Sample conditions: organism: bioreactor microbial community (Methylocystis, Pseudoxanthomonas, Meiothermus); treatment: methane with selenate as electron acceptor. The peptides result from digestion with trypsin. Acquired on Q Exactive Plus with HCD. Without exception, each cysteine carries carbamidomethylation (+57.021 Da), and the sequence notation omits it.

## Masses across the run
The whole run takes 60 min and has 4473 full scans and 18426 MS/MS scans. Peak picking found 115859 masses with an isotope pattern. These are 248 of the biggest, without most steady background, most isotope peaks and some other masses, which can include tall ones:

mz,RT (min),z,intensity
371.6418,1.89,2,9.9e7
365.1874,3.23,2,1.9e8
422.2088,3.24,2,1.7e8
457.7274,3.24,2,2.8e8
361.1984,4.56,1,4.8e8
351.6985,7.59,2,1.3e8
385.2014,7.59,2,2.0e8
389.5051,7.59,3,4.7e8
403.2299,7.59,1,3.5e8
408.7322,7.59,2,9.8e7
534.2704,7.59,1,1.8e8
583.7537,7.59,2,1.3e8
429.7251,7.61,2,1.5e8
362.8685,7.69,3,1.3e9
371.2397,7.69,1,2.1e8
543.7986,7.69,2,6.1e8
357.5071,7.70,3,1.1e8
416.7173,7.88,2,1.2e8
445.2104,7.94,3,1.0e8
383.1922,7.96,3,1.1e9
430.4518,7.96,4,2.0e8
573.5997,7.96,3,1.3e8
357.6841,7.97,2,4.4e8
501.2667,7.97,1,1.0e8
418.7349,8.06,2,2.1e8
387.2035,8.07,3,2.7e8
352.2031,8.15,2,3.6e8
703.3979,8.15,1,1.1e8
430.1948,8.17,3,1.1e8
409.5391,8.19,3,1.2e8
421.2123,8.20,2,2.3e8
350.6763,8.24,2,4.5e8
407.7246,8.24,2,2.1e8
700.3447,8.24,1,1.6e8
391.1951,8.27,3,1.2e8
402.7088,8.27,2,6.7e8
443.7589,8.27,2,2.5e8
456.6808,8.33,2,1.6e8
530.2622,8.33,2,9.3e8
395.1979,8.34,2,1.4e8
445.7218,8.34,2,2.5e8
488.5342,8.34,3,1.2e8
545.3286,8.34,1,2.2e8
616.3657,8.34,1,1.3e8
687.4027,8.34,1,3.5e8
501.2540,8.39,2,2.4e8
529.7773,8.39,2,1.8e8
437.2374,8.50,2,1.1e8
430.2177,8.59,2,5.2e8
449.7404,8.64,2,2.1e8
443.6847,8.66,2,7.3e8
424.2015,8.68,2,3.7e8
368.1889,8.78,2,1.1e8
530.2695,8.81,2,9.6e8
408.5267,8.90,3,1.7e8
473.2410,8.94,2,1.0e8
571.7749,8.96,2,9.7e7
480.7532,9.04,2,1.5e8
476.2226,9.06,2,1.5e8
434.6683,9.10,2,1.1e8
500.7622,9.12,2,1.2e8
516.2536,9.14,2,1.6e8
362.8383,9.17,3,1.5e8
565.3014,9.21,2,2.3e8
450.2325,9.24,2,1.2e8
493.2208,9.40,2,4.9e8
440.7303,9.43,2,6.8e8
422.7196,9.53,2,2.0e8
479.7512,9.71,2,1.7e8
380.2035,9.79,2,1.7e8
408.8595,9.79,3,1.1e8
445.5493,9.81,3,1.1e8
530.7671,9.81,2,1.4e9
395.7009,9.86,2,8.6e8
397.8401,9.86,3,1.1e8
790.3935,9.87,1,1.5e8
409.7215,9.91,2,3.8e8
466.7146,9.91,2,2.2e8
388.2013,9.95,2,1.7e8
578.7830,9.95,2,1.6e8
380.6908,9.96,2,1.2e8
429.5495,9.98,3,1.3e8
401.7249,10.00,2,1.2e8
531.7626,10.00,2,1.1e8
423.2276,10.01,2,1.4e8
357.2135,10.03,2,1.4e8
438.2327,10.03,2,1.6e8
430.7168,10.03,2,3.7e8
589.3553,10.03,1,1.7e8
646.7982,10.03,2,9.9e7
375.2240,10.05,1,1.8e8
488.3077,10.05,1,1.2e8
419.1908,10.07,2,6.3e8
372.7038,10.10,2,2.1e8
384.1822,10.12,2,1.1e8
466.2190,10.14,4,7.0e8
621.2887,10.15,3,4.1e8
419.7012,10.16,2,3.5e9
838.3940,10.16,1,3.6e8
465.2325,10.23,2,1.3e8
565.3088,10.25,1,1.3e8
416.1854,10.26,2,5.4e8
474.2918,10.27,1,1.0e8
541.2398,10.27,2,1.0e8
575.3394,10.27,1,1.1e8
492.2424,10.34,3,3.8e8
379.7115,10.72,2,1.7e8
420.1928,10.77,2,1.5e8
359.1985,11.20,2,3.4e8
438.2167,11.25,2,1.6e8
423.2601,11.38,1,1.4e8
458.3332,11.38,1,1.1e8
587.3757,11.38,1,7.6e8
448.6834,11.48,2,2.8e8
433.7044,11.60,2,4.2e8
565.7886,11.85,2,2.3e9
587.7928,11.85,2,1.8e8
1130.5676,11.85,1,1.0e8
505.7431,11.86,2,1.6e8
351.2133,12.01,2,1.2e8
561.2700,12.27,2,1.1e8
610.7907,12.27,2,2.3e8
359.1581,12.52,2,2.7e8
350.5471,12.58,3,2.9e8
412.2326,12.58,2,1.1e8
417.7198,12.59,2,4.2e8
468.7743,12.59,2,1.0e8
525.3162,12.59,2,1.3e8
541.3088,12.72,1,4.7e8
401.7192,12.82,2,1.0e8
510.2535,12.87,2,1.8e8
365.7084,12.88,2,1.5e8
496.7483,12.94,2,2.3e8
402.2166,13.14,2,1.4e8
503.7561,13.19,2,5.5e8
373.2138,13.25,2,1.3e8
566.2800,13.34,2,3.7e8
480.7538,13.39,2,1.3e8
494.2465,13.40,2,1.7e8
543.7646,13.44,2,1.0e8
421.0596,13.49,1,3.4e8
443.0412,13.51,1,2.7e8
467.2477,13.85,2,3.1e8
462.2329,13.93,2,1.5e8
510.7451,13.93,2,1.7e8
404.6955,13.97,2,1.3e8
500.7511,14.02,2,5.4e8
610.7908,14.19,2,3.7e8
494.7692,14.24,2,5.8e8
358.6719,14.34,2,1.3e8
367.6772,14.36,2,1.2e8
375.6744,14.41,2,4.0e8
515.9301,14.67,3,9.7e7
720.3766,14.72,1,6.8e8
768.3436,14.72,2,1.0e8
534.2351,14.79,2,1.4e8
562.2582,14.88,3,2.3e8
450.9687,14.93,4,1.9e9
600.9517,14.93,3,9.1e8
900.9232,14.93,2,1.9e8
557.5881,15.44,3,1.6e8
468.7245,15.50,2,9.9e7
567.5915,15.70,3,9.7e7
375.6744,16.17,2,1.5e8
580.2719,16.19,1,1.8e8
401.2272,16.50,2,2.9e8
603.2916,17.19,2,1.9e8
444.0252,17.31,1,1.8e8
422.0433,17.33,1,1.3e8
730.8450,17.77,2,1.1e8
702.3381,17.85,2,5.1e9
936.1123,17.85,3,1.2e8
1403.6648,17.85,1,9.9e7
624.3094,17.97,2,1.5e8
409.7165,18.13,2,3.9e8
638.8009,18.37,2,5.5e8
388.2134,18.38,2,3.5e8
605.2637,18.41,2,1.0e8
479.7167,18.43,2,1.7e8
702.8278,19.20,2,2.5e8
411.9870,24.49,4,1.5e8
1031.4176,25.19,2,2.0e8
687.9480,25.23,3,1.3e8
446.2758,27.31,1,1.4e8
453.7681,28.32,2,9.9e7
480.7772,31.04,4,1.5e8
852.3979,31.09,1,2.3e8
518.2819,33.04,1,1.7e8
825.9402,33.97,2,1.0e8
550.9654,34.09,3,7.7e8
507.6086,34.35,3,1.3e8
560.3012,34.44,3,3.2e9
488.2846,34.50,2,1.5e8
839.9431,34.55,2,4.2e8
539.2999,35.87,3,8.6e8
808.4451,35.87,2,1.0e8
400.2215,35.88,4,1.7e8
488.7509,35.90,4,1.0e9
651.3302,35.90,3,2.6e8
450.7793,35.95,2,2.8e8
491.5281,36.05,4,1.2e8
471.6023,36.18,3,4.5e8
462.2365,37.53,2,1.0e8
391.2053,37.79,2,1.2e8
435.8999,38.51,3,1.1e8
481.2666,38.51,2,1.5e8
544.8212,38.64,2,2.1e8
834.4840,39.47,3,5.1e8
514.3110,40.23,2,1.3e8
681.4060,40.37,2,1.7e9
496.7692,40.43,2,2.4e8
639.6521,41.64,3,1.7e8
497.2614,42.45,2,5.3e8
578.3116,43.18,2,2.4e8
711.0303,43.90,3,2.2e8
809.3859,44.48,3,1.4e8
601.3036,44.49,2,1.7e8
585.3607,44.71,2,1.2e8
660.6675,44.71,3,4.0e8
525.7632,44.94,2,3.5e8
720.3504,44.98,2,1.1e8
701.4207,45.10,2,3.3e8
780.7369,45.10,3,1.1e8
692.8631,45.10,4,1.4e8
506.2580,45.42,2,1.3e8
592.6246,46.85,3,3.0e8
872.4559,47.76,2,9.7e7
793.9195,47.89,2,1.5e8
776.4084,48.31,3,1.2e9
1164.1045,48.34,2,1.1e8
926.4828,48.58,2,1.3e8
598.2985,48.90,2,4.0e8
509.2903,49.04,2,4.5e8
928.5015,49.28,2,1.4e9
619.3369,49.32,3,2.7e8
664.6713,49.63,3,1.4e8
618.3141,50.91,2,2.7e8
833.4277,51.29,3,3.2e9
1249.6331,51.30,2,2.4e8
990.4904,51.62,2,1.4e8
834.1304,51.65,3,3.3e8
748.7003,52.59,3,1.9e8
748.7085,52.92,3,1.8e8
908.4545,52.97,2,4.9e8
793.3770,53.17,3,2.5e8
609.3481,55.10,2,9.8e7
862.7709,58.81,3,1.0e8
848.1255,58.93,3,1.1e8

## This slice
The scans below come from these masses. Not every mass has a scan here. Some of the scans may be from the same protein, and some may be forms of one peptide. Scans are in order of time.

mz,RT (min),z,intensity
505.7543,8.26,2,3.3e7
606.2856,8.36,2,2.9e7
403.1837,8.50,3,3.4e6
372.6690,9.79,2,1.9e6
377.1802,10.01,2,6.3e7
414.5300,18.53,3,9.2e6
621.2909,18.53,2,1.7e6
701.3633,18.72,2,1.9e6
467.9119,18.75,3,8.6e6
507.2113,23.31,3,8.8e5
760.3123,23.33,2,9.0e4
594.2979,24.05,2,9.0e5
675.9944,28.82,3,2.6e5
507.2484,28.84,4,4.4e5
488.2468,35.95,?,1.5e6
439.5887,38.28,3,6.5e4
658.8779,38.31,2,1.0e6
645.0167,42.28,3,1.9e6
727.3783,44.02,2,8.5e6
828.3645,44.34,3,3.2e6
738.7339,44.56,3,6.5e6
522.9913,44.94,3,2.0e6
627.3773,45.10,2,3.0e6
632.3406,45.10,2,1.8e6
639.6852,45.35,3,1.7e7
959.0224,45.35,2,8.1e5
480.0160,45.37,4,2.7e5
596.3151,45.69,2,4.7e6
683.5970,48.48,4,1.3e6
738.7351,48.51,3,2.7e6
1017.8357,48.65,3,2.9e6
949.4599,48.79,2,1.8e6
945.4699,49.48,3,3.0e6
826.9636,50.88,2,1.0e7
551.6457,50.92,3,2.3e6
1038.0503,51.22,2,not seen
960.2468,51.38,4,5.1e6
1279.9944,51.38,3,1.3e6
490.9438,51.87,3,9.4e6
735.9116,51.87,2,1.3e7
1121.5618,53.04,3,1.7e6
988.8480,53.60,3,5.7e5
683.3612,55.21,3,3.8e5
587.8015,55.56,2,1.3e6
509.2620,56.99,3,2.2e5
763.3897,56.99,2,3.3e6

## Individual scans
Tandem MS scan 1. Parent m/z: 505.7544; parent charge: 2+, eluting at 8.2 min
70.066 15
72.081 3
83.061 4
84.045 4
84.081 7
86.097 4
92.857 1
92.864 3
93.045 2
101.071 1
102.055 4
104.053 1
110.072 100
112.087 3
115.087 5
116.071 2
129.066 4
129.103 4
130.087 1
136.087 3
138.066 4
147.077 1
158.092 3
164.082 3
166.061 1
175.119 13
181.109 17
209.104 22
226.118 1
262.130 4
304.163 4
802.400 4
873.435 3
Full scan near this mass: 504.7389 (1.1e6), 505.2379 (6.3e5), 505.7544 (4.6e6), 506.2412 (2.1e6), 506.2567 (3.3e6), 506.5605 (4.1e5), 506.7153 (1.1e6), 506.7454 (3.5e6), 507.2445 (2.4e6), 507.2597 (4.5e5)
Proposed peptides:
- HAAQGLEER, probability 95%
Assignments: E-18 immonium = 84.045, L/I immonium = 86.097, Q immonium = 101.071, E immonium = 102.055, H immonium = 110.072, R-17 immonium = 112.087, y1-17 = 158.092, y1 = 175.119, a2 = 181.109, b2 = 209.104, b3-18 = 262.130, y2 = 304.163, y7 = 802.400, y8 = 873.435

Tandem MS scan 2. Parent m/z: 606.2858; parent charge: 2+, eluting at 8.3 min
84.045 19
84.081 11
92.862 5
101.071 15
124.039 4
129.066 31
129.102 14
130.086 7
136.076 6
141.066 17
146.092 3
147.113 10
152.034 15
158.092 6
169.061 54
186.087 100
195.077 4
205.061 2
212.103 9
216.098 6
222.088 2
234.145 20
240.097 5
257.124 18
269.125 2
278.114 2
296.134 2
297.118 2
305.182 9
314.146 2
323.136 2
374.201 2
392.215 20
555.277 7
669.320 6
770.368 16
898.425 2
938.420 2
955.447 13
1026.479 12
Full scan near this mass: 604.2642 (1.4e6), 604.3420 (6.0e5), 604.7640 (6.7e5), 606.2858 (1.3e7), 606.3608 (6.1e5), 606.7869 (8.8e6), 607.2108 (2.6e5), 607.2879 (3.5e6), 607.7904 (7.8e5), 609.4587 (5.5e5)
Proposed peptides:
- GQAGQTNYSASK, probability 99%
Assignments: Q-17 immonium = 84.045, K-17 immonium = 84.081, Q immonium = 101.071, internal-AG = 129.066, y1-18 = 129.102, y1-17 = 130.086, Y immonium = 136.076, y1 = 147.113, a2 = 158.092, b2-17 = 169.061, b2 = 186.087, internal-TN = 216.098, y2 = 234.145, b3-17 = 240.097, b3 = 257.124, internal-NY = 278.114, b4-18 = 296.134, b4-17 = 297.118, y3 = 305.182, b4 = 314.146, y4-18 = 374.201, y4 = 392.215, y5 = 555.277, y6 = 669.320, y7 = 770.368, y8 = 898.425, y9-17 = 938.420, y9 = 955.447, y10 = 1026.479

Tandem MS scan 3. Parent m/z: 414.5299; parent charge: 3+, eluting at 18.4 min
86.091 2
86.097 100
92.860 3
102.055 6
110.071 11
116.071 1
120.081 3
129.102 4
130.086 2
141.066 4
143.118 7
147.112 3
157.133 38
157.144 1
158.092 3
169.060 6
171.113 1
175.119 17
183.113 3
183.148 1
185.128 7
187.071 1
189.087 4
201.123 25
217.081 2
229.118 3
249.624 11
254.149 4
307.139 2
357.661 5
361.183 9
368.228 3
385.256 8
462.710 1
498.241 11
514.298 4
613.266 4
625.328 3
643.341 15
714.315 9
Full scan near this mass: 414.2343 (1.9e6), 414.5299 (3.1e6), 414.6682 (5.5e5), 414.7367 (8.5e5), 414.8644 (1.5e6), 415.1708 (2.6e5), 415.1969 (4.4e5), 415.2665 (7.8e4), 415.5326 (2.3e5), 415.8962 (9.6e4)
Proposed peptides:
- EGLDITDHGER, probability 99%
Assignments: L/I immonium = 86.097, a1 = 102.055, H immonium = 110.071, internal-GL-28 = 143.118, y1-17 = 158.092, b2-18 = 169.060, internal-GL = 171.113, y1 = 175.119, b2 = 187.071, internal-TD-28 = 189.087, internal-LD-28 = 201.123, internal-TD = 217.081, internal-LD = 229.118, y4^2+ = 249.624, y5^2+ = 307.139, y6^2+ = 357.661, y3 = 361.183, y8-18^2+ = 462.710, y4 = 498.241, y5 = 613.266, y6 = 714.315

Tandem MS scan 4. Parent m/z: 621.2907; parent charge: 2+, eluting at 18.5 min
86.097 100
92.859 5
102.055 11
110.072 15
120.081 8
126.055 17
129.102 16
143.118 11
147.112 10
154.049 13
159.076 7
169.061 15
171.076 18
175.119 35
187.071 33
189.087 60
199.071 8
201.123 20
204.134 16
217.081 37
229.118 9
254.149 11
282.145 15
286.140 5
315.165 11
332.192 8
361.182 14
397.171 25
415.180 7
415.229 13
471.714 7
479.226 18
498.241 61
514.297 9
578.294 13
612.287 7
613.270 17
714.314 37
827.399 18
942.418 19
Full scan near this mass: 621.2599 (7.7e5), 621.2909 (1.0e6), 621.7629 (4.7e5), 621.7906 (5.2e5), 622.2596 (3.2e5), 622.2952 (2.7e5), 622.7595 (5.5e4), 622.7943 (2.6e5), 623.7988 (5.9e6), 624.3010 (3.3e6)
Same neutral mass as scan 3, at another charge and at about the same time. Shared peaks include scan 3's b2, y1, y3, y4, y5 and y6.
Proposed peptides:
- EGLDITDHGER, probability 99%
Assignments: L/I immonium = 86.097, a1 = 102.055, H immonium = 110.072, a2 = 159.076, b2-18 = 169.061, y1 = 175.119, b2 = 187.071, internal-TD-28 = 189.087, internal-TD-18 = 199.071, internal-LD-28 = 201.123, internal-TD = 217.081, internal-LD = 229.118, b3-18 = 282.145, internal-GLD = 286.140, y3 = 361.182, b4-18 = 397.171, b4 = 415.180, y8^2+ = 471.714, y4 = 498.241, precursor-18^2+ = 612.287, y5 = 613.270, y6 = 714.314, y7 = 827.399, y8 = 942.418

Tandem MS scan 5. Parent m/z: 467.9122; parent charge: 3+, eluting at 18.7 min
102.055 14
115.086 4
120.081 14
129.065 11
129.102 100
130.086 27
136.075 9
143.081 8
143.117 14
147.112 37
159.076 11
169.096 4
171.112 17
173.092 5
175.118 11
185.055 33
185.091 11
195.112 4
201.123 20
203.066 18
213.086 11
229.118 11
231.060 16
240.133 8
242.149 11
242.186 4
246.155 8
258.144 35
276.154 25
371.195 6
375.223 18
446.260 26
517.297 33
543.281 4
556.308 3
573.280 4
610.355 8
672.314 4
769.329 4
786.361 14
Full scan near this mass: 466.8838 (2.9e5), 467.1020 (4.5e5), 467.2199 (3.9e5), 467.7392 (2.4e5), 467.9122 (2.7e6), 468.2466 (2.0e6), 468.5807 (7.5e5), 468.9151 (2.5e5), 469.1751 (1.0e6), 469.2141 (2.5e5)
Proposed peptides:
- DDLKAENVAAVEK, probability 99%
Assignments: E immonium = 102.055, internal-AA-28 = 115.086, y1-18 = 129.102, y1-17 = 130.086, internal-AA = 143.081, internal-VA-28 = 143.117, y1 = 147.112, internal-VA = 171.112, internal-DL-28 = 201.123, a2 = 203.066, internal-DL = 229.118, b2 = 231.060, internal-VAA = 242.149, internal-LK = 242.186, y2-18 = 258.144, y2 = 276.154, internal-AAVE = 371.195, y3 = 375.223, y4 = 446.260, y5 = 517.297, b5 = 543.281, b6 = 672.314, b7-17 = 769.329, b7 = 786.361

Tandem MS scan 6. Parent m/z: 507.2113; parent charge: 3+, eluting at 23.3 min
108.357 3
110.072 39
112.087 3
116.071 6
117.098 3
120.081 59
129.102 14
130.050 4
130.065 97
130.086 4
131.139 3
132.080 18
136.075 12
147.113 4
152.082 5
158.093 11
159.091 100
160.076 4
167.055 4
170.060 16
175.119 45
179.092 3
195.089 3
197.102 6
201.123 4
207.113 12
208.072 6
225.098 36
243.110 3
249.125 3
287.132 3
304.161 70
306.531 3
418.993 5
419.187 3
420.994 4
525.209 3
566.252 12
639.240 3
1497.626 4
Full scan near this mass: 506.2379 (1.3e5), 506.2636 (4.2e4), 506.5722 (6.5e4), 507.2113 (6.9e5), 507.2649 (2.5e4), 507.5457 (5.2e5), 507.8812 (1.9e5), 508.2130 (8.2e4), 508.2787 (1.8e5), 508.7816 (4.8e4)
Proposed peptides:
- SHGNENWEFDER, probability 99%
Assignments: H immonium = 110.072, R-17 immonium = 112.087, F immonium = 120.081, y1-17 = 158.093, W immonium = 159.091, y1 = 175.119, internal-HG = 195.089, a2 = 197.102, b2 = 225.098, y2-17 = 287.132, y2 = 304.161, y3 = 419.187, b5 = 525.209, y4 = 566.252, b6 = 639.240

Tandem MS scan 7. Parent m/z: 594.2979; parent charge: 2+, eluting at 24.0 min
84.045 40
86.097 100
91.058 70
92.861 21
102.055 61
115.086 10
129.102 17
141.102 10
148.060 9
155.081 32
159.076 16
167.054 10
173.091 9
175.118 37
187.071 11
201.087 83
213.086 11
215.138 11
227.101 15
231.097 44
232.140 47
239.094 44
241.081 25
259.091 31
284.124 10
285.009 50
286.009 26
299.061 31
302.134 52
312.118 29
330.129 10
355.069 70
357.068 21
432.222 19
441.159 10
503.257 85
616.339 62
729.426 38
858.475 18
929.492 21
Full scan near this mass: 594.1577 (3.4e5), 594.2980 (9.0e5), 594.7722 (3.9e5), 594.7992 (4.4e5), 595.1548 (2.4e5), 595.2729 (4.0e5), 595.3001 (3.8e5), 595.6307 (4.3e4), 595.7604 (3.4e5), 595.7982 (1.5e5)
Proposed peptides:
- EEAELIAAEGR, probability 99%
Assignments: E-18 immonium = 84.045, L/I immonium = 86.097, a1 = 102.055, internal-EG-28 = 159.076, internal-EA-28 = 173.091, y1 = 175.118, internal-EG = 187.071, internal-EA = 201.087, a2 = 231.097, y2 = 232.140, b2-18 = 241.081, b2 = 259.091, a3 = 302.134, b3-18 = 312.118, b3 = 330.129, y4 = 432.222, b4-18 = 441.159, y5 = 503.257, y6 = 616.339, y7 = 729.426, y8 = 858.475, y9 = 929.492

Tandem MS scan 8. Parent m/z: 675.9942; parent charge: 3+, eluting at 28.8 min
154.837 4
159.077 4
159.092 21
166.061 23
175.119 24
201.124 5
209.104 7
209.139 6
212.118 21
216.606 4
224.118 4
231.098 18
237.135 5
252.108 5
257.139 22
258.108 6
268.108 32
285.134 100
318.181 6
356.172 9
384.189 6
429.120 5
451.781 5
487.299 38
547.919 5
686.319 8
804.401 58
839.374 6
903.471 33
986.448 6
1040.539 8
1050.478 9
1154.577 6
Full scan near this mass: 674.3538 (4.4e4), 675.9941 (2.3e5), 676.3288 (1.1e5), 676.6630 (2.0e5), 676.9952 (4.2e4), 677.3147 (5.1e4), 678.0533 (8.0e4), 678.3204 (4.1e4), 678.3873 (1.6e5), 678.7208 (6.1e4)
Proposed peptides:
- FHATGTAWNHVAMDQAIR, probability 99%
Assignments: internal-TG = 159.077, W immonium = 159.092, y1 = 175.119, internal-HA = 209.104, internal-HV-28 = 209.139, internal-HV = 237.135, internal-NH = 252.108, a2 = 257.139, b2 = 285.134, b3 = 356.172, y4 = 487.299, b7 = 686.319, y7 = 804.401, y8 = 903.471, b9 = 986.448, y9 = 1040.539, y10 = 1154.577

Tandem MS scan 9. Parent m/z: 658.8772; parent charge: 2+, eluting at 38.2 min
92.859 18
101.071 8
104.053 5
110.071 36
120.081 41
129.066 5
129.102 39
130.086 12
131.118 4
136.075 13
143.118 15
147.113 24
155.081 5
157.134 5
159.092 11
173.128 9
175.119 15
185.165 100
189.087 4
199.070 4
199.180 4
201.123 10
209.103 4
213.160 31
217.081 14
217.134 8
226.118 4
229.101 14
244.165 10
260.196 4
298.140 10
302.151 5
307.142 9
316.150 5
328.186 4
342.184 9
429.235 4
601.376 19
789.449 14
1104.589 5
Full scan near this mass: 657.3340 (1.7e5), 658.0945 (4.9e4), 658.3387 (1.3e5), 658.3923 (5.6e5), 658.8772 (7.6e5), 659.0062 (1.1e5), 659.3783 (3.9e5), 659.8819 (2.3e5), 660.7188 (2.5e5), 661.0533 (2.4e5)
Proposed peptides:
- LVDTVSTPMLLK, probability 99%
Assignments: M immonium = 104.053, y1-18 = 129.102, y1-17 = 130.086, y1 = 147.113, a2 = 185.165, b2 = 213.160, y2 = 260.196, internal-VDT-18 = 298.140, internal-VDT = 316.150, b3 = 328.186, internal-PML = 342.184, b4 = 429.235, y5 = 601.376, y7 = 789.449, y10 = 1104.589

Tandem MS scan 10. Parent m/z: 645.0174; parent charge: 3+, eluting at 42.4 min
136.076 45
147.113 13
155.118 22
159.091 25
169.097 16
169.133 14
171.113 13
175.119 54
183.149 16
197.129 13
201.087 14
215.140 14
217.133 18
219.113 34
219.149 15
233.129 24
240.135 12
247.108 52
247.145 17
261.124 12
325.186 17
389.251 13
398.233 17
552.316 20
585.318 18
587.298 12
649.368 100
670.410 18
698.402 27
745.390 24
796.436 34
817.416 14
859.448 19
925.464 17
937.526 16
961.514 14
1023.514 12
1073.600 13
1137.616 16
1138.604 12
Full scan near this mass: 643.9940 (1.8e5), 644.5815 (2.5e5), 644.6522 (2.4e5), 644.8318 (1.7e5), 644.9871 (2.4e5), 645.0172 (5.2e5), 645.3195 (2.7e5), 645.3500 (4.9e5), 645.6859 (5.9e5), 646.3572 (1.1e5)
Proposed peptides:
- AIRPM(+15.99)LPAAAEFPYTLR, probability 98%
Assignments: Y immonium = 136.076, internal-PA = 169.097, y1 = 175.119, internal-TL-18 = 197.129, internal-AE = 201.087, internal-TL = 215.140, internal-PY-28 = 233.129, internal-PAA = 240.135, internal-PY = 261.124, y5^2+ = 325.186, y3 = 389.251, b7^2+ = 398.233, y4 = 552.316, b5 = 585.318, y5 = 649.368, a6 = 670.410, b6 = 698.402, y6 = 796.436, y7 = 925.464, b9 = 937.526, b11 = 1137.616, y10 = 1138.604

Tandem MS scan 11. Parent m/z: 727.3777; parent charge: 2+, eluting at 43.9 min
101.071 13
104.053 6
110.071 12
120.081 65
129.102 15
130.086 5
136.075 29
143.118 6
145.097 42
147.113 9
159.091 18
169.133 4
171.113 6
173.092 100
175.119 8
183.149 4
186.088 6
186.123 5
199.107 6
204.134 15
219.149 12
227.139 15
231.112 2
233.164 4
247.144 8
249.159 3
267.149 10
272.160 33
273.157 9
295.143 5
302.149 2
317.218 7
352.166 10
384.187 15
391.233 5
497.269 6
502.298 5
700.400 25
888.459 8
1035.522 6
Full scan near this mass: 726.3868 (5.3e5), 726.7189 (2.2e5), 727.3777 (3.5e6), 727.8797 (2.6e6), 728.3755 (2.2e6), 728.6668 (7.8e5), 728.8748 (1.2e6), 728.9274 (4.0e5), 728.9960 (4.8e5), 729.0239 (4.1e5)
Proposed peptides:
- TAVFFGMPTGQIGK, probability 99%
Assignments: Q immonium = 101.071, M immonium = 104.053, F immonium = 120.081, y1-18 = 129.102, y1-17 = 130.086, internal-AV-28 = 143.118, a2 = 145.097, y1 = 147.113, internal-AV = 171.113, b2 = 173.092, internal-GQ = 186.088, y2-18 = 186.123, internal-PT = 199.107, y2 = 204.134, internal-VF-28 = 219.149, internal-VF = 247.144, internal-FF-28 = 267.149, b3 = 272.160, internal-FF = 295.143, y3 = 317.218, internal-FFG = 352.166, internal-PTGQ = 384.187, internal-PTGQI = 497.269, y5 = 502.298, y7 = 700.400, y9 = 888.459, y10 = 1035.522

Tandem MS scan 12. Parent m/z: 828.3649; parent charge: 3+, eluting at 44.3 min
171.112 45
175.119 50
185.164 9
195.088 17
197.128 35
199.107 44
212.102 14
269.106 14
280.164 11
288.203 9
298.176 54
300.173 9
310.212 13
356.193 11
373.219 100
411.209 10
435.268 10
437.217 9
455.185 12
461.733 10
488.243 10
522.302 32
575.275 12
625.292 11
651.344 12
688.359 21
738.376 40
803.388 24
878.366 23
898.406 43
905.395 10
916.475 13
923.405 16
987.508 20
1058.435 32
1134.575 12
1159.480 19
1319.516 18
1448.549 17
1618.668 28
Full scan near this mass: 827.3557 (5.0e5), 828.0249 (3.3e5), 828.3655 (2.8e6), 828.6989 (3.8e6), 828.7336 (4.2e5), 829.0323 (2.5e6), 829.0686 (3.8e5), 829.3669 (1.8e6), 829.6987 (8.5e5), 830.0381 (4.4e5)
Proposed peptides:
- TPVIWMHGLECTCCSESFIR, probability 90%
Assignments: a2 = 171.112, y1 = 175.119, internal-HG = 195.088, internal-PV = 197.128, b2 = 199.107, internal-MH = 269.106, b3-18 = 280.164, y2 = 288.203, b3 = 298.176, internal-PVI = 310.212, y3 = 435.268, internal-WMH = 455.185, b8^2+ = 461.733, y4 = 522.302, y5 = 651.344, y6 = 738.376, y14^2+ = 878.366, y7 = 898.406, y8 = 1058.435, y9 = 1159.480, y10 = 1319.516, y11 = 1448.549, y13 = 1618.668

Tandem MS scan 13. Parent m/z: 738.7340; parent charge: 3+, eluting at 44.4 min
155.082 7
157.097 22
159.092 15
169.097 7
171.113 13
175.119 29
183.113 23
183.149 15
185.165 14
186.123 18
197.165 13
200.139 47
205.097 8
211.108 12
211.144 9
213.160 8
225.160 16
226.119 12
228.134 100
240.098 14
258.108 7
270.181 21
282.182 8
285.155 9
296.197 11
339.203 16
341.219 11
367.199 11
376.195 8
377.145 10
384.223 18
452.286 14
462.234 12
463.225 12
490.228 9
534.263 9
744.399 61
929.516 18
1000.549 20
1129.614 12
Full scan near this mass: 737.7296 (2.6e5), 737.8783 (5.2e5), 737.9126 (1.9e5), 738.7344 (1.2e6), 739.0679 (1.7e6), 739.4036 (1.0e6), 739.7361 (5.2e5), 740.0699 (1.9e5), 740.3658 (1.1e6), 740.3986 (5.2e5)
Proposed peptides:
- GVLNIVN(+0.98)GFGLEAGKPLASSNR, probability 90%
Assignments: b2 = 157.097, y1 = 175.119, internal-EAG-18 = 240.098, internal-EAG = 258.108, b3 = 270.181, internal-PLA = 282.182, internal-LNI = 341.219, b4-17 = 367.199, y3 = 376.195, internal-N(+0.98)GFG = 377.145, b4 = 384.223, y4 = 463.225, y5 = 534.263, y7 = 744.399, y9 = 929.516, y10 = 1000.549

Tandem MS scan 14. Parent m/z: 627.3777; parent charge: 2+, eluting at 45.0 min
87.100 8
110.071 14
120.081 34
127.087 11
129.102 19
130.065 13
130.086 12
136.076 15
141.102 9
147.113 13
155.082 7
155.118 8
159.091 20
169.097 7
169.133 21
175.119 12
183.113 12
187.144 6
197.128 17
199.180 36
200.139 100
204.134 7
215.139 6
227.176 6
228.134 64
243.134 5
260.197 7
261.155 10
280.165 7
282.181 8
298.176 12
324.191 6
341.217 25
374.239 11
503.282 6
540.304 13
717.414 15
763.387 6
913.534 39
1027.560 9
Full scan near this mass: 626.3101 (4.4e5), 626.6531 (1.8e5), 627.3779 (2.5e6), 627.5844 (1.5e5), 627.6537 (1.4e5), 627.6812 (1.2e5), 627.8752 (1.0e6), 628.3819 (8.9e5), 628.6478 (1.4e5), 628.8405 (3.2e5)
Proposed peptides:
- NLIPVTLELGGK, probability 99%
Assignments: y1-18 = 129.102, y1-17 = 130.086, y1 = 147.113, internal-PV-28 = 169.133, internal-TL-28 = 187.144, internal-PV = 197.128, internal-LI-28 = 199.180, a2 = 200.139, y2 = 204.134, internal-TL = 215.139, internal-LI = 227.176, b2 = 228.134, internal-LE = 243.134, y3 = 261.155, internal-PVT-18 = 280.165, internal-PVT = 298.176, b3-17 = 324.191, b3 = 341.217, y4 = 374.239, y5 = 503.282, internal-PVTLE = 540.304, y7 = 717.414, y9 = 913.534

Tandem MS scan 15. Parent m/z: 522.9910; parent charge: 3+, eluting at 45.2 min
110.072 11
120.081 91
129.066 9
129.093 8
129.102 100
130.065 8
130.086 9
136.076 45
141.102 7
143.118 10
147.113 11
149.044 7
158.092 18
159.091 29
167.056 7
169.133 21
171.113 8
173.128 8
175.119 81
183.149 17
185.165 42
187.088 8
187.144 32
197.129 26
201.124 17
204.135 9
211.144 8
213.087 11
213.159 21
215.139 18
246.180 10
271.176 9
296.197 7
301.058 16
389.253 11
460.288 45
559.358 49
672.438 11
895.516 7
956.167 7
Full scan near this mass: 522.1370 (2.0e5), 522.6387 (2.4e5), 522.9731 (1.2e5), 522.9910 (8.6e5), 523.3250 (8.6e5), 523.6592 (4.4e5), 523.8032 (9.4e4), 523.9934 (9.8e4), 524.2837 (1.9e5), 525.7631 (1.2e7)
Proposed peptides:
- AGLKPDITVIVATIR, probability 90%
Assignments: b2 = 129.066, y1-17 = 158.092, y1 = 175.119, y2-17 = 271.176, y3 = 389.253, y4 = 460.288, y5 = 559.358, y6 = 672.438, b9 = 895.516

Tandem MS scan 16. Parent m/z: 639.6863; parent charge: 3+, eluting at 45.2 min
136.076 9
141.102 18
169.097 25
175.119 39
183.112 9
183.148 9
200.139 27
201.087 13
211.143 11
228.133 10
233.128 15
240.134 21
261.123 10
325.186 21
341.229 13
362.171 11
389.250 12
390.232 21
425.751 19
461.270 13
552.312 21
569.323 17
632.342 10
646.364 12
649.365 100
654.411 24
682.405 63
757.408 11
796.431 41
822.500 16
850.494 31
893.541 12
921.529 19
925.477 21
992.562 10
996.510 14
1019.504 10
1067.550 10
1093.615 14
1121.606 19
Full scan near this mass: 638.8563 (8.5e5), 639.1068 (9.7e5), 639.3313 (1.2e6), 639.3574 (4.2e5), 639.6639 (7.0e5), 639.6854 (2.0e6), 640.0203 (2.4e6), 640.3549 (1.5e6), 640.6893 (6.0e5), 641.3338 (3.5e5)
Compared with scan 10, the neutral mass is about 15.99 Da lighter. Recurring here: that scan's y1, y3, y4, y5, y5^2+, y6 and y7. Shifted by that mass, divided by the ion's charge: that scan's b5 to 569.323, b6 to 682.405, b7^2+ to 390.232, b9 to 921.529, b11 to 1121.606.
Proposed peptides:
- AIRPMLPAAAEFPYTLR, probability 99%
Assignments: Y immonium = 136.076, internal-PA-28 = 141.102, internal-PA = 169.097, y1 = 175.119, internal-LP-28 = 183.148, internal-AE = 201.087, internal-LP = 211.143, internal-PY-28 = 233.128, internal-PAA = 240.134, internal-PY = 261.123, y5^2+ = 325.186, b3 = 341.229, internal-PYT = 362.171, y3 = 389.250, b7^2+ = 390.232, b8^2+ = 425.751, b9^2+ = 461.270, y4 = 552.312, b5 = 569.323, y5-17 = 632.342, y5 = 649.365, a6 = 654.411, b6 = 682.405, y6 = 796.431, a8 = 822.500, b8 = 850.494, a9 = 893.541, b9 = 921.529, y7 = 925.477, b10 = 992.562, y8 = 996.510, y9 = 1067.550, a11 = 1093.615, b11 = 1121.606

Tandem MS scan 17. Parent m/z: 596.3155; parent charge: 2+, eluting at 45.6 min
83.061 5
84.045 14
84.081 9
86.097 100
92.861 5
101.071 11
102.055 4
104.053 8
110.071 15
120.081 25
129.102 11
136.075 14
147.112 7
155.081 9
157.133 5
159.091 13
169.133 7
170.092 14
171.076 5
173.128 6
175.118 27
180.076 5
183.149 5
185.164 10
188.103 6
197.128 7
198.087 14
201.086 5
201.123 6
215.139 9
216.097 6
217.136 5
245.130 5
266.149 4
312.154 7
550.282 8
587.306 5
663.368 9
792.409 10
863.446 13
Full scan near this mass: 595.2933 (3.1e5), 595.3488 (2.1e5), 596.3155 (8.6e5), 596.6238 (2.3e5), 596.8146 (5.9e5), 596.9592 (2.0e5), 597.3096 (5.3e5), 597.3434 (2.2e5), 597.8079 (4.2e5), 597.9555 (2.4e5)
Proposed peptides:
- QSLAEIMMIR, probability 99%
Assignments: E-18 immonium = 84.045, L/I immonium = 86.097, a1 = 101.071, E immonium = 102.055, M immonium = 104.053, internal-SL-28 = 173.128, y1 = 175.118, a2 = 188.103, b2-18 = 198.087, internal-AE = 201.086, internal-SL = 201.123, b2 = 216.097, internal-IM-28 = 217.136, internal-IM = 245.130, b3-17 = 312.154, y4 = 550.282, precursor-18^2+ = 587.306, y5 = 663.368, y6 = 792.409, y7 = 863.446

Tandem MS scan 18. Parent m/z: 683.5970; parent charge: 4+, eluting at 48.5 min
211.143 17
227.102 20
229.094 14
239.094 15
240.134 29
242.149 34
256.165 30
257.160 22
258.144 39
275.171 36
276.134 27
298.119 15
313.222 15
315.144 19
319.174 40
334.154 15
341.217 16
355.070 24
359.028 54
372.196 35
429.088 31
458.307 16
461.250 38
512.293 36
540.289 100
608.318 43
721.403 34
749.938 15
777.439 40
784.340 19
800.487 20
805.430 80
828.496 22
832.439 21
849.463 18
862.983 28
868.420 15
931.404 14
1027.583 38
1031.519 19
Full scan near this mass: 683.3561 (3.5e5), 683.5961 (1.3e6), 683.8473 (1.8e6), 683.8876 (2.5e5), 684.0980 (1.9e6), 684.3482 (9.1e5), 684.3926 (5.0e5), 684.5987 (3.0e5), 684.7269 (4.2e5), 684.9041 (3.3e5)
Proposed peptides:
- TNRPAPPAPEKDEAGGFFQLFWQK, probability 90%
Assignments: internal-PE = 227.102, internal-QL = 242.149, y2-18 = 257.160, y2-17 = 258.144, y2 = 275.171, internal-FQ = 276.134, internal-WQ = 315.144, b6^2+ = 319.174, internal-FW = 334.154, b3 = 372.196, y3 = 461.250, a5 = 512.293, b5 = 540.289, y4 = 608.318, y5 = 721.403, a8 = 777.439, b8 = 805.430, y6-17 = 832.439, y6 = 849.463, b17^2+ = 868.420, b10 = 1031.519

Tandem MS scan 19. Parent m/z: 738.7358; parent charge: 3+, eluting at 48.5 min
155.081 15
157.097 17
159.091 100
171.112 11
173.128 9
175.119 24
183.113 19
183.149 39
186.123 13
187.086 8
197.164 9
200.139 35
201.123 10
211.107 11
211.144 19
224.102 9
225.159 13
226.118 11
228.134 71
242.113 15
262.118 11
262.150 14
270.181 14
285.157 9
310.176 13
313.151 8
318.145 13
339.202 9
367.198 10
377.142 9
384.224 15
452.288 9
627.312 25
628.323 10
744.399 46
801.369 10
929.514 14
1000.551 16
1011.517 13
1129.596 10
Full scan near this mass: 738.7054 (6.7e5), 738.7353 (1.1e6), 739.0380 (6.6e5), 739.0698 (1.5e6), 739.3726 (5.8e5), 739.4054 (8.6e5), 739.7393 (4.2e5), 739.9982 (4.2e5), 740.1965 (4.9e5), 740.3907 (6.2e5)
The same precursor as scan 13, but 4 min later. The peaks in common include scan 13's b2, b3, b4, y1, y7, y9 and y10.
Proposed peptides:
- GVLNIVN(+0.98)GFGLEAGKPLASSNR, probability 85%
Assignments: b2 = 157.097, y1 = 175.119, internal-GFG = 262.118, b3 = 270.181, b4-17 = 367.198, internal-N(+0.98)GFG = 377.142, b4 = 384.224, y7 = 744.399, y9 = 929.514, y10 = 1000.551, y11 = 1129.596

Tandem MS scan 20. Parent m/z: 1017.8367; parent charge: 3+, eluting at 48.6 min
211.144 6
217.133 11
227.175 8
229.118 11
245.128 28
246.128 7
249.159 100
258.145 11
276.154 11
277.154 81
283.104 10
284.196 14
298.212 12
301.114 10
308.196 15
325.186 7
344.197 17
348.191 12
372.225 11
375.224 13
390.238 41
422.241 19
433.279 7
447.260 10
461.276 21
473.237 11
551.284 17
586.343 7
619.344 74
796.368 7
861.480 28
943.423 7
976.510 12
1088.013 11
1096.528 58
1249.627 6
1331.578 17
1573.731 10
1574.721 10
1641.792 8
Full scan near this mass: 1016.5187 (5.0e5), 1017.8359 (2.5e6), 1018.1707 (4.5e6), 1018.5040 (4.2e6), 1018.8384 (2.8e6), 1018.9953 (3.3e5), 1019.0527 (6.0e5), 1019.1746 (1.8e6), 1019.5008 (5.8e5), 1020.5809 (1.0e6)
Proposed peptides:
- YILAVEGNPPLNEGGMFCIDGGKPFVEK, probability 90%
Assignments: internal-PL = 211.144, internal-PF-28 = 217.133, internal-IL = 227.175, internal-VE = 229.118, internal-PF = 245.128, a2 = 249.159, y2-18 = 258.145, y2 = 276.154, b2 = 277.154, internal-EGN-18 = 283.104, internal-LAV = 284.196, internal-ILA = 298.212, internal-EGN = 301.114, internal-PPL = 308.196, internal-PLN = 325.186, internal-PFV = 344.197, b3-18 = 372.225, y3 = 375.224, b3 = 390.238, y8-18^2+ = 422.241, a4 = 433.279, b4 = 461.276, internal-PFVE = 473.237, internal-PPLNE = 551.284, y5 = 619.344, y8 = 861.480, y9 = 976.510, y20-17^2+ = 1088.013, y20^2+ = 1096.528, y11 = 1249.627

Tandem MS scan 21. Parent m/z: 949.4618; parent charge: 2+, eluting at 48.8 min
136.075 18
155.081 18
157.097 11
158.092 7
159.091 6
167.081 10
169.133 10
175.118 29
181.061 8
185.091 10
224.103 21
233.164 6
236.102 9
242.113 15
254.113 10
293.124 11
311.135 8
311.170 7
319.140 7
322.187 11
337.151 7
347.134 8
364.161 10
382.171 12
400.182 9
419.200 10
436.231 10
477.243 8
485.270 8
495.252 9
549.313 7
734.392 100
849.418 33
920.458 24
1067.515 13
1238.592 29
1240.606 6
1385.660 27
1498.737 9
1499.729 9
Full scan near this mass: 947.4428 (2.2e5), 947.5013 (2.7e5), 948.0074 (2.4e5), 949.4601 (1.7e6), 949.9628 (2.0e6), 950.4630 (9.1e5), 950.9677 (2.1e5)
Proposed peptides:
- GPSSALFGNFAN(+0.98)GGAINFR, probability 99%
Assignments: b2 = 155.081, internal-PS-28 = 157.097, y1-17 = 158.092, internal-PS-18 = 167.081, y1 = 175.118, internal-PS = 185.091, b3-18 = 224.103, b3 = 242.113, b4-18 = 311.135, internal-FGN = 319.140, y2 = 322.187, b5-18 = 382.171, b5 = 400.182, y3-17 = 419.200, y3 = 436.231, b6-18 = 495.252, y4 = 549.313, y7 = 734.392, y8 = 849.418, y9 = 920.458, y10 = 1067.515, y12 = 1238.592, y13 = 1385.660, y14 = 1498.737, y14 M+1 = 1499.729

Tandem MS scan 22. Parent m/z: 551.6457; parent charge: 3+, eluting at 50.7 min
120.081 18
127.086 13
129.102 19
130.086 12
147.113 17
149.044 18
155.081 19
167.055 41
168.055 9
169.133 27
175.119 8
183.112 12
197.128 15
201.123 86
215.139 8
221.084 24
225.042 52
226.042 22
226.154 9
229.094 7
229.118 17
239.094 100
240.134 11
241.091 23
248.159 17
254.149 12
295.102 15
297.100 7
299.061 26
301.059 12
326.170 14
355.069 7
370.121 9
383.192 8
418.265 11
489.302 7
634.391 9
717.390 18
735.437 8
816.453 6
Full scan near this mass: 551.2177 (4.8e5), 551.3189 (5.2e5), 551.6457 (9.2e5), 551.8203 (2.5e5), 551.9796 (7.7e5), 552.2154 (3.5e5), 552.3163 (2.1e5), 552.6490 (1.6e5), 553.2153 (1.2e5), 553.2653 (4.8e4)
Proposed peptides:
- EIGPVDILVNNAGITK, probability 90%
Assignments: y1-18 = 129.102, y1-17 = 130.086, y1 = 147.113, y4-17^2+ = 201.123, a2 = 215.139, y2 = 248.159, internal-GPV = 254.149, y4 = 418.265, y5 = 489.302, y7 = 717.390, y8 = 816.453

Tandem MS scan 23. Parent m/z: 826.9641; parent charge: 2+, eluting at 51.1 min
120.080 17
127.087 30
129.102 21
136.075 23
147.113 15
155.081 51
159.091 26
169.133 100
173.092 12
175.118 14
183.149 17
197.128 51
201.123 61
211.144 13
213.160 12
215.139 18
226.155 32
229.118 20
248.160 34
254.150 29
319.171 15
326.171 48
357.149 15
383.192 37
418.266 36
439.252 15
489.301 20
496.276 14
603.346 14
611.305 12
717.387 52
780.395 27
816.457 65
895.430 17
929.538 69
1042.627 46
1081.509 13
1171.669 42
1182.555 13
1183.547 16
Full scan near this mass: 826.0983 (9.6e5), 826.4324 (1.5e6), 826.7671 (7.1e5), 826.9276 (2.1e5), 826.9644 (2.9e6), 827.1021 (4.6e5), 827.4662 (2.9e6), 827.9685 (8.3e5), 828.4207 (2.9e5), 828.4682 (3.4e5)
The same neutral mass as scan 22, in a different charge state and at about the same time. Shared peaks include that scan's y1, y2, y4, y5, y7 and y8.
Proposed peptides:
- EIGPVDILVNNAGITK, probability 99%
Assignments: y1-18 = 129.102, y1 = 147.113, a2 = 215.139, y2 = 248.160, internal-GPV = 254.150, internal-NNAG = 357.149, y4 = 418.266, y5 = 489.301, b5 = 496.276, y6 = 603.346, b6 = 611.305, y7 = 717.387, y8 = 816.457, y9 = 929.538, y10 = 1042.627

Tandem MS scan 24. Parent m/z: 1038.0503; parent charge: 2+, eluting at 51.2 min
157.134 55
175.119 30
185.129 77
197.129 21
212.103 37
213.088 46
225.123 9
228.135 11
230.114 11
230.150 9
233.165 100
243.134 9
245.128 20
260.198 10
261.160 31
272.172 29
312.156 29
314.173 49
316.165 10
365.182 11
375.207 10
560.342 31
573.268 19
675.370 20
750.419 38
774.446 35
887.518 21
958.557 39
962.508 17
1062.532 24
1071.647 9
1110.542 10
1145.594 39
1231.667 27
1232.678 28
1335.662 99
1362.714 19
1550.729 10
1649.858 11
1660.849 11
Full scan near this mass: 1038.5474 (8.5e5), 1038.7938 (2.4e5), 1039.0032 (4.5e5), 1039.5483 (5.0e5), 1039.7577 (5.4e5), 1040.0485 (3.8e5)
Proposed peptides: no reliable match

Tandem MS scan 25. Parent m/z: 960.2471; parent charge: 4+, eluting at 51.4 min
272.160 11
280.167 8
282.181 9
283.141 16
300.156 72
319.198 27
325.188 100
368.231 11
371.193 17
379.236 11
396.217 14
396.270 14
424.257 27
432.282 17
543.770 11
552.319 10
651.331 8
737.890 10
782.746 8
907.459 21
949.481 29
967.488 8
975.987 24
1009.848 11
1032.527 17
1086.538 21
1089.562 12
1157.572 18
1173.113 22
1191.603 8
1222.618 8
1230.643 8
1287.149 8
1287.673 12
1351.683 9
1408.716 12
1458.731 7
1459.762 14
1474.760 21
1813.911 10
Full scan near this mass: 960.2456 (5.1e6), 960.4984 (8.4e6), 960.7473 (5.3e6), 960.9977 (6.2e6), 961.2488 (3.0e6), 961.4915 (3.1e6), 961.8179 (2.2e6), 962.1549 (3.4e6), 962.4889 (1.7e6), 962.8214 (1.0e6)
Proposed peptides:
- DAIAPNLVQTLENNPAIIHGGPFANIAHGCNSVIATK, probability 90%
Assignments: a3 = 272.160, internal-IAP = 282.181, internal-APN = 283.141, b3 = 300.156, y3 = 319.198, internal-PNL = 325.188, b4 = 371.193, internal-PNLV = 424.257, y4 = 432.282, y10^2+ = 543.770, y18^2+ = 907.459, y9 = 949.481, y19^2+ = 975.987, y20^2+ = 1032.527, y10 = 1086.538, y11 = 1157.572, y23^2+ = 1173.113, y25^2+ = 1287.149, y26^2+ = 1351.683, y28^2+ = 1458.731, y18 = 1813.911

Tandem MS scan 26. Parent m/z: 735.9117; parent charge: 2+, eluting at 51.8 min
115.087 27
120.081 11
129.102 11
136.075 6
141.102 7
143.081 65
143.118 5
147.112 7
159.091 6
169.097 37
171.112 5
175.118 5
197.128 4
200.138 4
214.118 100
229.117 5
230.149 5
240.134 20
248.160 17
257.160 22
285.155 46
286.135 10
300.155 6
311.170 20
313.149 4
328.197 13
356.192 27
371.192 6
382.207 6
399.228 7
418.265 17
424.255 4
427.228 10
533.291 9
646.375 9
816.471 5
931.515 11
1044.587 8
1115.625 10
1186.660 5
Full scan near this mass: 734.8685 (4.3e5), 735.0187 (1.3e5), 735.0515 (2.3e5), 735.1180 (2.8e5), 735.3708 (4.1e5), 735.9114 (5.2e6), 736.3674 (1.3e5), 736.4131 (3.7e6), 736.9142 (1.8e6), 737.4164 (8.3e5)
Proposed peptides:
- AAAAAAIDAVIDGITK, probability 99%
Assignments: a2 = 115.087, y1-18 = 129.102, b2 = 143.081, internal-AV-28 = 143.118, y1 = 147.112, internal-AV = 171.112, b3 = 214.118, internal-ID = 229.117, y2-18 = 230.149, y2 = 248.160, a4 = 257.160, b4 = 285.155, internal-AID = 300.155, a5 = 328.197, b5 = 356.192, internal-AAID = 371.192, y4 = 418.265, b6 = 427.228, y5 = 533.291, y6 = 646.375, y9 = 931.515, y10 = 1044.587, y11 = 1115.625, y12 = 1186.660

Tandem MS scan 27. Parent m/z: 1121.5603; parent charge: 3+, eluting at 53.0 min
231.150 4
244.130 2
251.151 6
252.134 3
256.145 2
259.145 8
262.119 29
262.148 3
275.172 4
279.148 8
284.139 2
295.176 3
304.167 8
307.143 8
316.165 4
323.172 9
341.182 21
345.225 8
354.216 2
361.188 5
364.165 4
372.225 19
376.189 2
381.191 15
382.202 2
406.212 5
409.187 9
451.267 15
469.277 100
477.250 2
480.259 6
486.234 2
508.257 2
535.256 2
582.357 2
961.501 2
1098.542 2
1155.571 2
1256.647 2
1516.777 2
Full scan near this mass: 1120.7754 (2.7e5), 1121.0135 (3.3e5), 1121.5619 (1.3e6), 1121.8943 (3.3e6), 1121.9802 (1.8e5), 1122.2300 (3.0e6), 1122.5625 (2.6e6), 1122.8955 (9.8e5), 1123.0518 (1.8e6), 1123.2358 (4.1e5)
Proposed peptides:
- GFGFVELAN(+0.98)GTGDAFLHIGAVQAAGYDTLPPGAK, probability 45%
- GFGFVELANGTGDAFLHIGAVQ(+0.98)AAGYDTLPPGAK, probability 15%
Assignments for the first candidate: internal-LH = 251.151, internal-PPG = 252.134, b3 = 262.119, y3 = 275.172, internal-GFV = 304.167, internal-PPGA = 323.172, y4-18 = 354.216, y4 = 372.225, internal-FVE = 376.189, a4 = 381.191, b4 = 409.187, y5 = 469.277, a5 = 480.259, b5 = 508.257, y6 = 582.357, y9 = 961.501

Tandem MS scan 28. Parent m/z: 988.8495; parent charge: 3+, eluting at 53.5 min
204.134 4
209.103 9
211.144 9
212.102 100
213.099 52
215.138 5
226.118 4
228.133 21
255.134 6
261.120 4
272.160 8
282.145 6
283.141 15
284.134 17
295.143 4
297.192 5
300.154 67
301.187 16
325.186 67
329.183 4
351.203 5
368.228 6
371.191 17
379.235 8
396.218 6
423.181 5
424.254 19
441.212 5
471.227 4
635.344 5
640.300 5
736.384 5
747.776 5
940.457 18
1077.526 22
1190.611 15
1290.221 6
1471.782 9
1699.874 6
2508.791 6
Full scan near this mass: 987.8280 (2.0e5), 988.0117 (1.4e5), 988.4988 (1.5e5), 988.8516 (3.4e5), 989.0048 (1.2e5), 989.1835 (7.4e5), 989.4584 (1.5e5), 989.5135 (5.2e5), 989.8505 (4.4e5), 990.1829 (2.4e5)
Against scan 25, this peptide measures about 873.43 Da lighter. Recurring here: scan 25's b3 and b4. Moved by the same mass, divided by the ion's charge: that scan's y10 to 213.099 (y2 here), y11 to 284.134 (y3 here), y23^2+ to 736.384 (y15^2+ here).
Proposed peptides:
- DAIAPNLVQTLENNPAIIHGGPFANIAHG, probability 90%
Assignments: internal-AH = 209.103, internal-PN = 212.102, y2 = 213.099, internal-TL = 215.138, internal-NL = 228.133, a3 = 272.160, b3-18 = 282.145, y6-17^2+ = 283.141, y3 = 284.134, b3 = 300.154, internal-PNL = 325.186, internal-VQT = 329.183, b4 = 371.191, internal-PNLV = 424.254, y15^2+ = 736.384, y10 = 940.457, y11 = 1077.526, y12 = 1190.611, y15 = 1471.782, y17 = 1699.874

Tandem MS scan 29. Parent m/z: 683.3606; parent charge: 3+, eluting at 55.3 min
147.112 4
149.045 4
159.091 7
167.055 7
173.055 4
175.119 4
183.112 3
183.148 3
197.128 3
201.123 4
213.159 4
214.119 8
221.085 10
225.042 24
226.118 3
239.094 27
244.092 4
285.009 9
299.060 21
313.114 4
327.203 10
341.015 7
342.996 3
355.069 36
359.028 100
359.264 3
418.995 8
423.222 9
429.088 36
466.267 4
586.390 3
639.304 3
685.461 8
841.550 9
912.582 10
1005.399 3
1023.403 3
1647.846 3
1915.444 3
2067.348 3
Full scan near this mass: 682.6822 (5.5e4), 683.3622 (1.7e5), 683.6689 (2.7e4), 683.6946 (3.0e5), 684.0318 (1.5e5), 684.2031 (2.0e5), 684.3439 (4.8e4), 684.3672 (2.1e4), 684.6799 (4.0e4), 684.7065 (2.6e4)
Proposed peptides:
- DGASAQYGSDAIAGVVNIVLK, probability 90%
Assignments: y1 = 147.112, b2 = 173.055, b3 = 244.092, b4-18 = 313.114, y3 = 359.264, y5 = 586.390, y6 = 685.461, y8 = 841.550, y9 = 912.582, b11 = 1023.403

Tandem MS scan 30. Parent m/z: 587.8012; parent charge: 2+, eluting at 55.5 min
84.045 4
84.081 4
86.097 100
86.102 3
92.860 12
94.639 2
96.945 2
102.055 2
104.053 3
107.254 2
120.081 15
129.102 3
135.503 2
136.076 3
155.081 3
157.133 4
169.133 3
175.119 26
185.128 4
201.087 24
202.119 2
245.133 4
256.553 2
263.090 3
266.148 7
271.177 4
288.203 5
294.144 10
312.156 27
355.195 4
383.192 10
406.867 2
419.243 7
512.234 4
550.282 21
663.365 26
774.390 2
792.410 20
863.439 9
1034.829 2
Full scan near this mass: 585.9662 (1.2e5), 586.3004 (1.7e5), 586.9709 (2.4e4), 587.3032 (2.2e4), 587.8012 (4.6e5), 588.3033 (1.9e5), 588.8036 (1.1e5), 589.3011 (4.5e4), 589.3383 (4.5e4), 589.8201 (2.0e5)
Relative to scan 17, the neutral mass is about 17.03 Da lighter. Shared peaks include scan 17's y1, y4, y5, y6 and y7.
Proposed peptides:
- (-17.03)-QSLAEIMMIR, probability 99%
Assignments: a1 = 84.045, L/I immonium = 86.097, E immonium = 102.055, M immonium = 104.053, internal-LA-28 = 157.133, y1 = 175.119, internal-LA = 185.128, internal-AE = 201.087, internal-IM = 245.133, internal-MM = 263.090, y2-17 = 271.177, y2 = 288.203, b3-18 = 294.144, b3 = 312.156, a4 = 355.195, b4 = 383.192, y3 = 419.243, b5 = 512.234, y4 = 550.282, y5 = 663.365, y6 = 792.410, y7 = 863.439

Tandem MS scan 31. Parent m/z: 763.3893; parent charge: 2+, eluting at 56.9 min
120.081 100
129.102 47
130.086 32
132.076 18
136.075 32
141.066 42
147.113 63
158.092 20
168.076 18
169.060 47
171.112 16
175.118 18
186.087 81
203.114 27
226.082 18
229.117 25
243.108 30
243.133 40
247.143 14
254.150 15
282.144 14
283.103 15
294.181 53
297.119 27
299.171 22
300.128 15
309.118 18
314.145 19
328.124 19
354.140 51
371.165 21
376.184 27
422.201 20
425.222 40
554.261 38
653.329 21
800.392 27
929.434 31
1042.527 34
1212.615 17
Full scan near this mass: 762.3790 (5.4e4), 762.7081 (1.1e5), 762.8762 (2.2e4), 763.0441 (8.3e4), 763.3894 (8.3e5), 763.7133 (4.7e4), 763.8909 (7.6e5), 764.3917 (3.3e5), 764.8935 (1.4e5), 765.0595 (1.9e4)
Proposed peptides:
- ANQGLLEFVEMFK, probability 99%
Assignments: F immonium = 120.081, y1-18 = 129.102, y1-17 = 130.086, y1 = 147.113, a2 = 158.092, b2-18 = 168.076, b2-17 = 169.060, internal-GL = 171.112, b2 = 186.087, internal-VE = 229.117, internal-NQ = 243.108, internal-LE = 243.133, internal-FV = 247.143, y2 = 294.181, b3-17 = 297.119, internal-QGL = 299.171, internal-NQG = 300.128, b3 = 314.145, b4-17 = 354.140, b4 = 371.165, internal-EFV = 376.184, y3 = 425.222, y4 = 554.261, y5 = 653.329, y6 = 800.392, y7 = 929.434, y8 = 1042.527, y10 = 1212.615

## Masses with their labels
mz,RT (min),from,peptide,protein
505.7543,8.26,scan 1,HAAQGLEER,PrkA family serine protein kinase (A0A9W6LTD3)
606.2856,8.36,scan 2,GQAGQTNYSASK,phbB
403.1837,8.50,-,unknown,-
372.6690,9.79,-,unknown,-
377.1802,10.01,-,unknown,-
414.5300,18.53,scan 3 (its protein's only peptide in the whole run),EGLDITDHGER,Ammonium transporter (A0ABX6EFX1) (rests on one peptide)
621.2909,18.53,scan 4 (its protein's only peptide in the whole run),EGLDITDHGER,Ammonium transporter (A0ABX6EFX1) (rests on one peptide)
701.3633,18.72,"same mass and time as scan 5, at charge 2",DDLKAENVAAVEK,a variant or close relative of fhs
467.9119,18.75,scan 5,DDLKAENVAAVEK,a variant or close relative of fhs
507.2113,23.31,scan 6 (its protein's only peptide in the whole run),SHGNENWEFDER,Nuclear transport factor 2 family protein (A0A9W6LU92) (rests on one peptide)
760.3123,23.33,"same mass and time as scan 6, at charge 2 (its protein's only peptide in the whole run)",SHGNENWEFDER,Nuclear transport factor 2 family protein (A0A9W6LU92) (rests on one peptide)
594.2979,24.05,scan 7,EEAELIAAEGR,atpF
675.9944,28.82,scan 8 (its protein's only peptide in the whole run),FHATGTAWNHVAMDQAIR,fabB (rests on one peptide)
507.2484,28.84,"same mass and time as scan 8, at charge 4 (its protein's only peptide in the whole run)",FHATGTAWNHVAMDQAIR,fabB (rests on one peptide)
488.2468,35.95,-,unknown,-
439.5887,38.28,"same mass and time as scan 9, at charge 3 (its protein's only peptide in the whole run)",LVDTVSTPMLLK,Alcohol dehydrogenase (A0A9W6LUY8) (rests on one peptide)
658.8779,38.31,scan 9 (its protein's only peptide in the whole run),LVDTVSTPMLLK,Alcohol dehydrogenase (A0A9W6LUY8) (rests on one peptide)
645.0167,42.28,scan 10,AIRPM(+15.99)LPAAAEFPYTLR,pnp
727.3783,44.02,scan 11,TAVFFGMPTGQIGK,Heme-binding protein (A0A3G8M790)
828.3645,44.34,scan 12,TPVIWMHGLECTCCSESFIR,a variant or close relative of Uptake hydrogenase small subunit (A0A9W6GTK1)
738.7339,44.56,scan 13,GVLNIVN(+0.98)GFGLEAGKPLASSNR,Aldehyde dehydrogenase (A0ABX6EFS4)
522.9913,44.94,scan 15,AGLKPDITVIVATIR,fhs
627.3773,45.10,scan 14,NLIPVTLELGGK,Aldehyde dehydrogenase (A0ABX6EFS4)
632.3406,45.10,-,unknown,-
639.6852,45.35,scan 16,AIRPMLPAAAEFPYTLR,pnp
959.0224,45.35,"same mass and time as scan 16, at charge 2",AIRPMLPAAAEFPYTLR,pnp
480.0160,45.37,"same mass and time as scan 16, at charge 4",AIRPMLPAAAEFPYTLR,pnp
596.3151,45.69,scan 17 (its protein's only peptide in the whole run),QSLAEIMMIR,Zinc metalloprotease (A0A9W6GU81) (rests on one peptide)
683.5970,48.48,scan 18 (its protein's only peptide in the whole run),TNRPAPPAPEKDEAGGFFQLFWQK,Hydroxylamine oxidoreductase (A0A9W6GW20) (rests on one peptide)
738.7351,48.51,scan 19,GVLNIVN(+0.98)GFGLEAGKPLASSNR,Aldehyde dehydrogenase (A0ABX6EFS4)
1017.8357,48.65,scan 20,YILAVEGNPPLNEGGMFCIDGGKPFVEK,Uptake hydrogenase small subunit (A0A9W6GTK1)
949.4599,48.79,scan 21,GPSSALFGNFAN(+0.98)GGAINFR,Exported heme receptor protein (A0A9W6GVU5)
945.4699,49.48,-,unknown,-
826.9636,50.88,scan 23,EIGPVDILVNNAGITK,phbB
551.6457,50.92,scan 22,EIGPVDILVNNAGITK,phbB
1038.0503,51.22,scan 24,unknown,-
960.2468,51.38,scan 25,DAIAPNLVQTLENNPAIIHGGPFANIAHGCNSVIATK,fhs
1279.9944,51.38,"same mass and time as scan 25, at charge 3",DAIAPNLVQTLENNPAIIHGGPFANIAHGCNSVIATK,fhs
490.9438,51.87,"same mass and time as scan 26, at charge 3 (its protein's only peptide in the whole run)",AAAAAAIDAVIDGITK,HU family DNA-binding protein (A0A3G8M744) (rests on one peptide)
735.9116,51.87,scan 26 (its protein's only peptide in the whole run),AAAAAAIDAVIDGITK,HU family DNA-binding protein (A0A3G8M744) (rests on one peptide)
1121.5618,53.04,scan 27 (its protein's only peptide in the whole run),GFGFVELAN(+0.98)GTGDAFLHIGAVQAAGYDTLPPGAK (only a guess),"Cold shock domain-containing protein (A0A3G8M434), if the peptide is right (rests on one peptide)"
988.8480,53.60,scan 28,DAIAPNLVQTLENNPAIIHGGPFANIAHG,fhs
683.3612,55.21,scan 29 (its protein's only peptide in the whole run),DGASAQYGSDAIAGVVNIVLK,TonB-dependent receptor (A0ABY1WDD3) (rests on one peptide)
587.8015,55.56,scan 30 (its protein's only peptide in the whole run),(-17.03)-QSLAEIMMIR,Zinc metalloprotease (A0A9W6GU81) (rests on one peptide)
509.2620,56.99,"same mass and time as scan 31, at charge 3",ANQGLLEFVEMFK,PrkA family serine protein kinase (A0A9W6LTD3)
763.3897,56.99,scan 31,ANQGLLEFVEMFK,PrkA family serine protein kinase (A0A9W6LTD3)

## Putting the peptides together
- Scans 1 and 31: 2 peptides of PrkA family serine protein kinase (LMG27198_35150, A0A9W6LTD3, Methylocystis echinoides). These scans cover residues 97-105 and 257-269 of its 647 residues.
- Scans 2, 22 and 23: 2 peptides of Acetoacetyl-CoA reductase (phbB, A0A3G8M1I9, Methylocystis rosea). These scans cover residues 72-87 and 140-151 of its 241 residues.
- Scans 5, 15, 25 and 28: 4 peptides of Formate--tetrahydrofolate ligase (fhs, A0A9W6GXH9, Methylocystis echinoides) or of its close relatives.
- Scans 12 and 20: 2 peptides of Uptake hydrogenase small subunit (hupA_2, A0A9W6GTK1, Methylocystis echinoides) or of its close relatives.
- Scans 13, 14 and 19: 2 peptides of Aldehyde dehydrogenase (F7D13_06010, A0ABX6EFS4, Methylocystis rosea). These scans cover residues 210-231 and 254-265 of its 505 residues.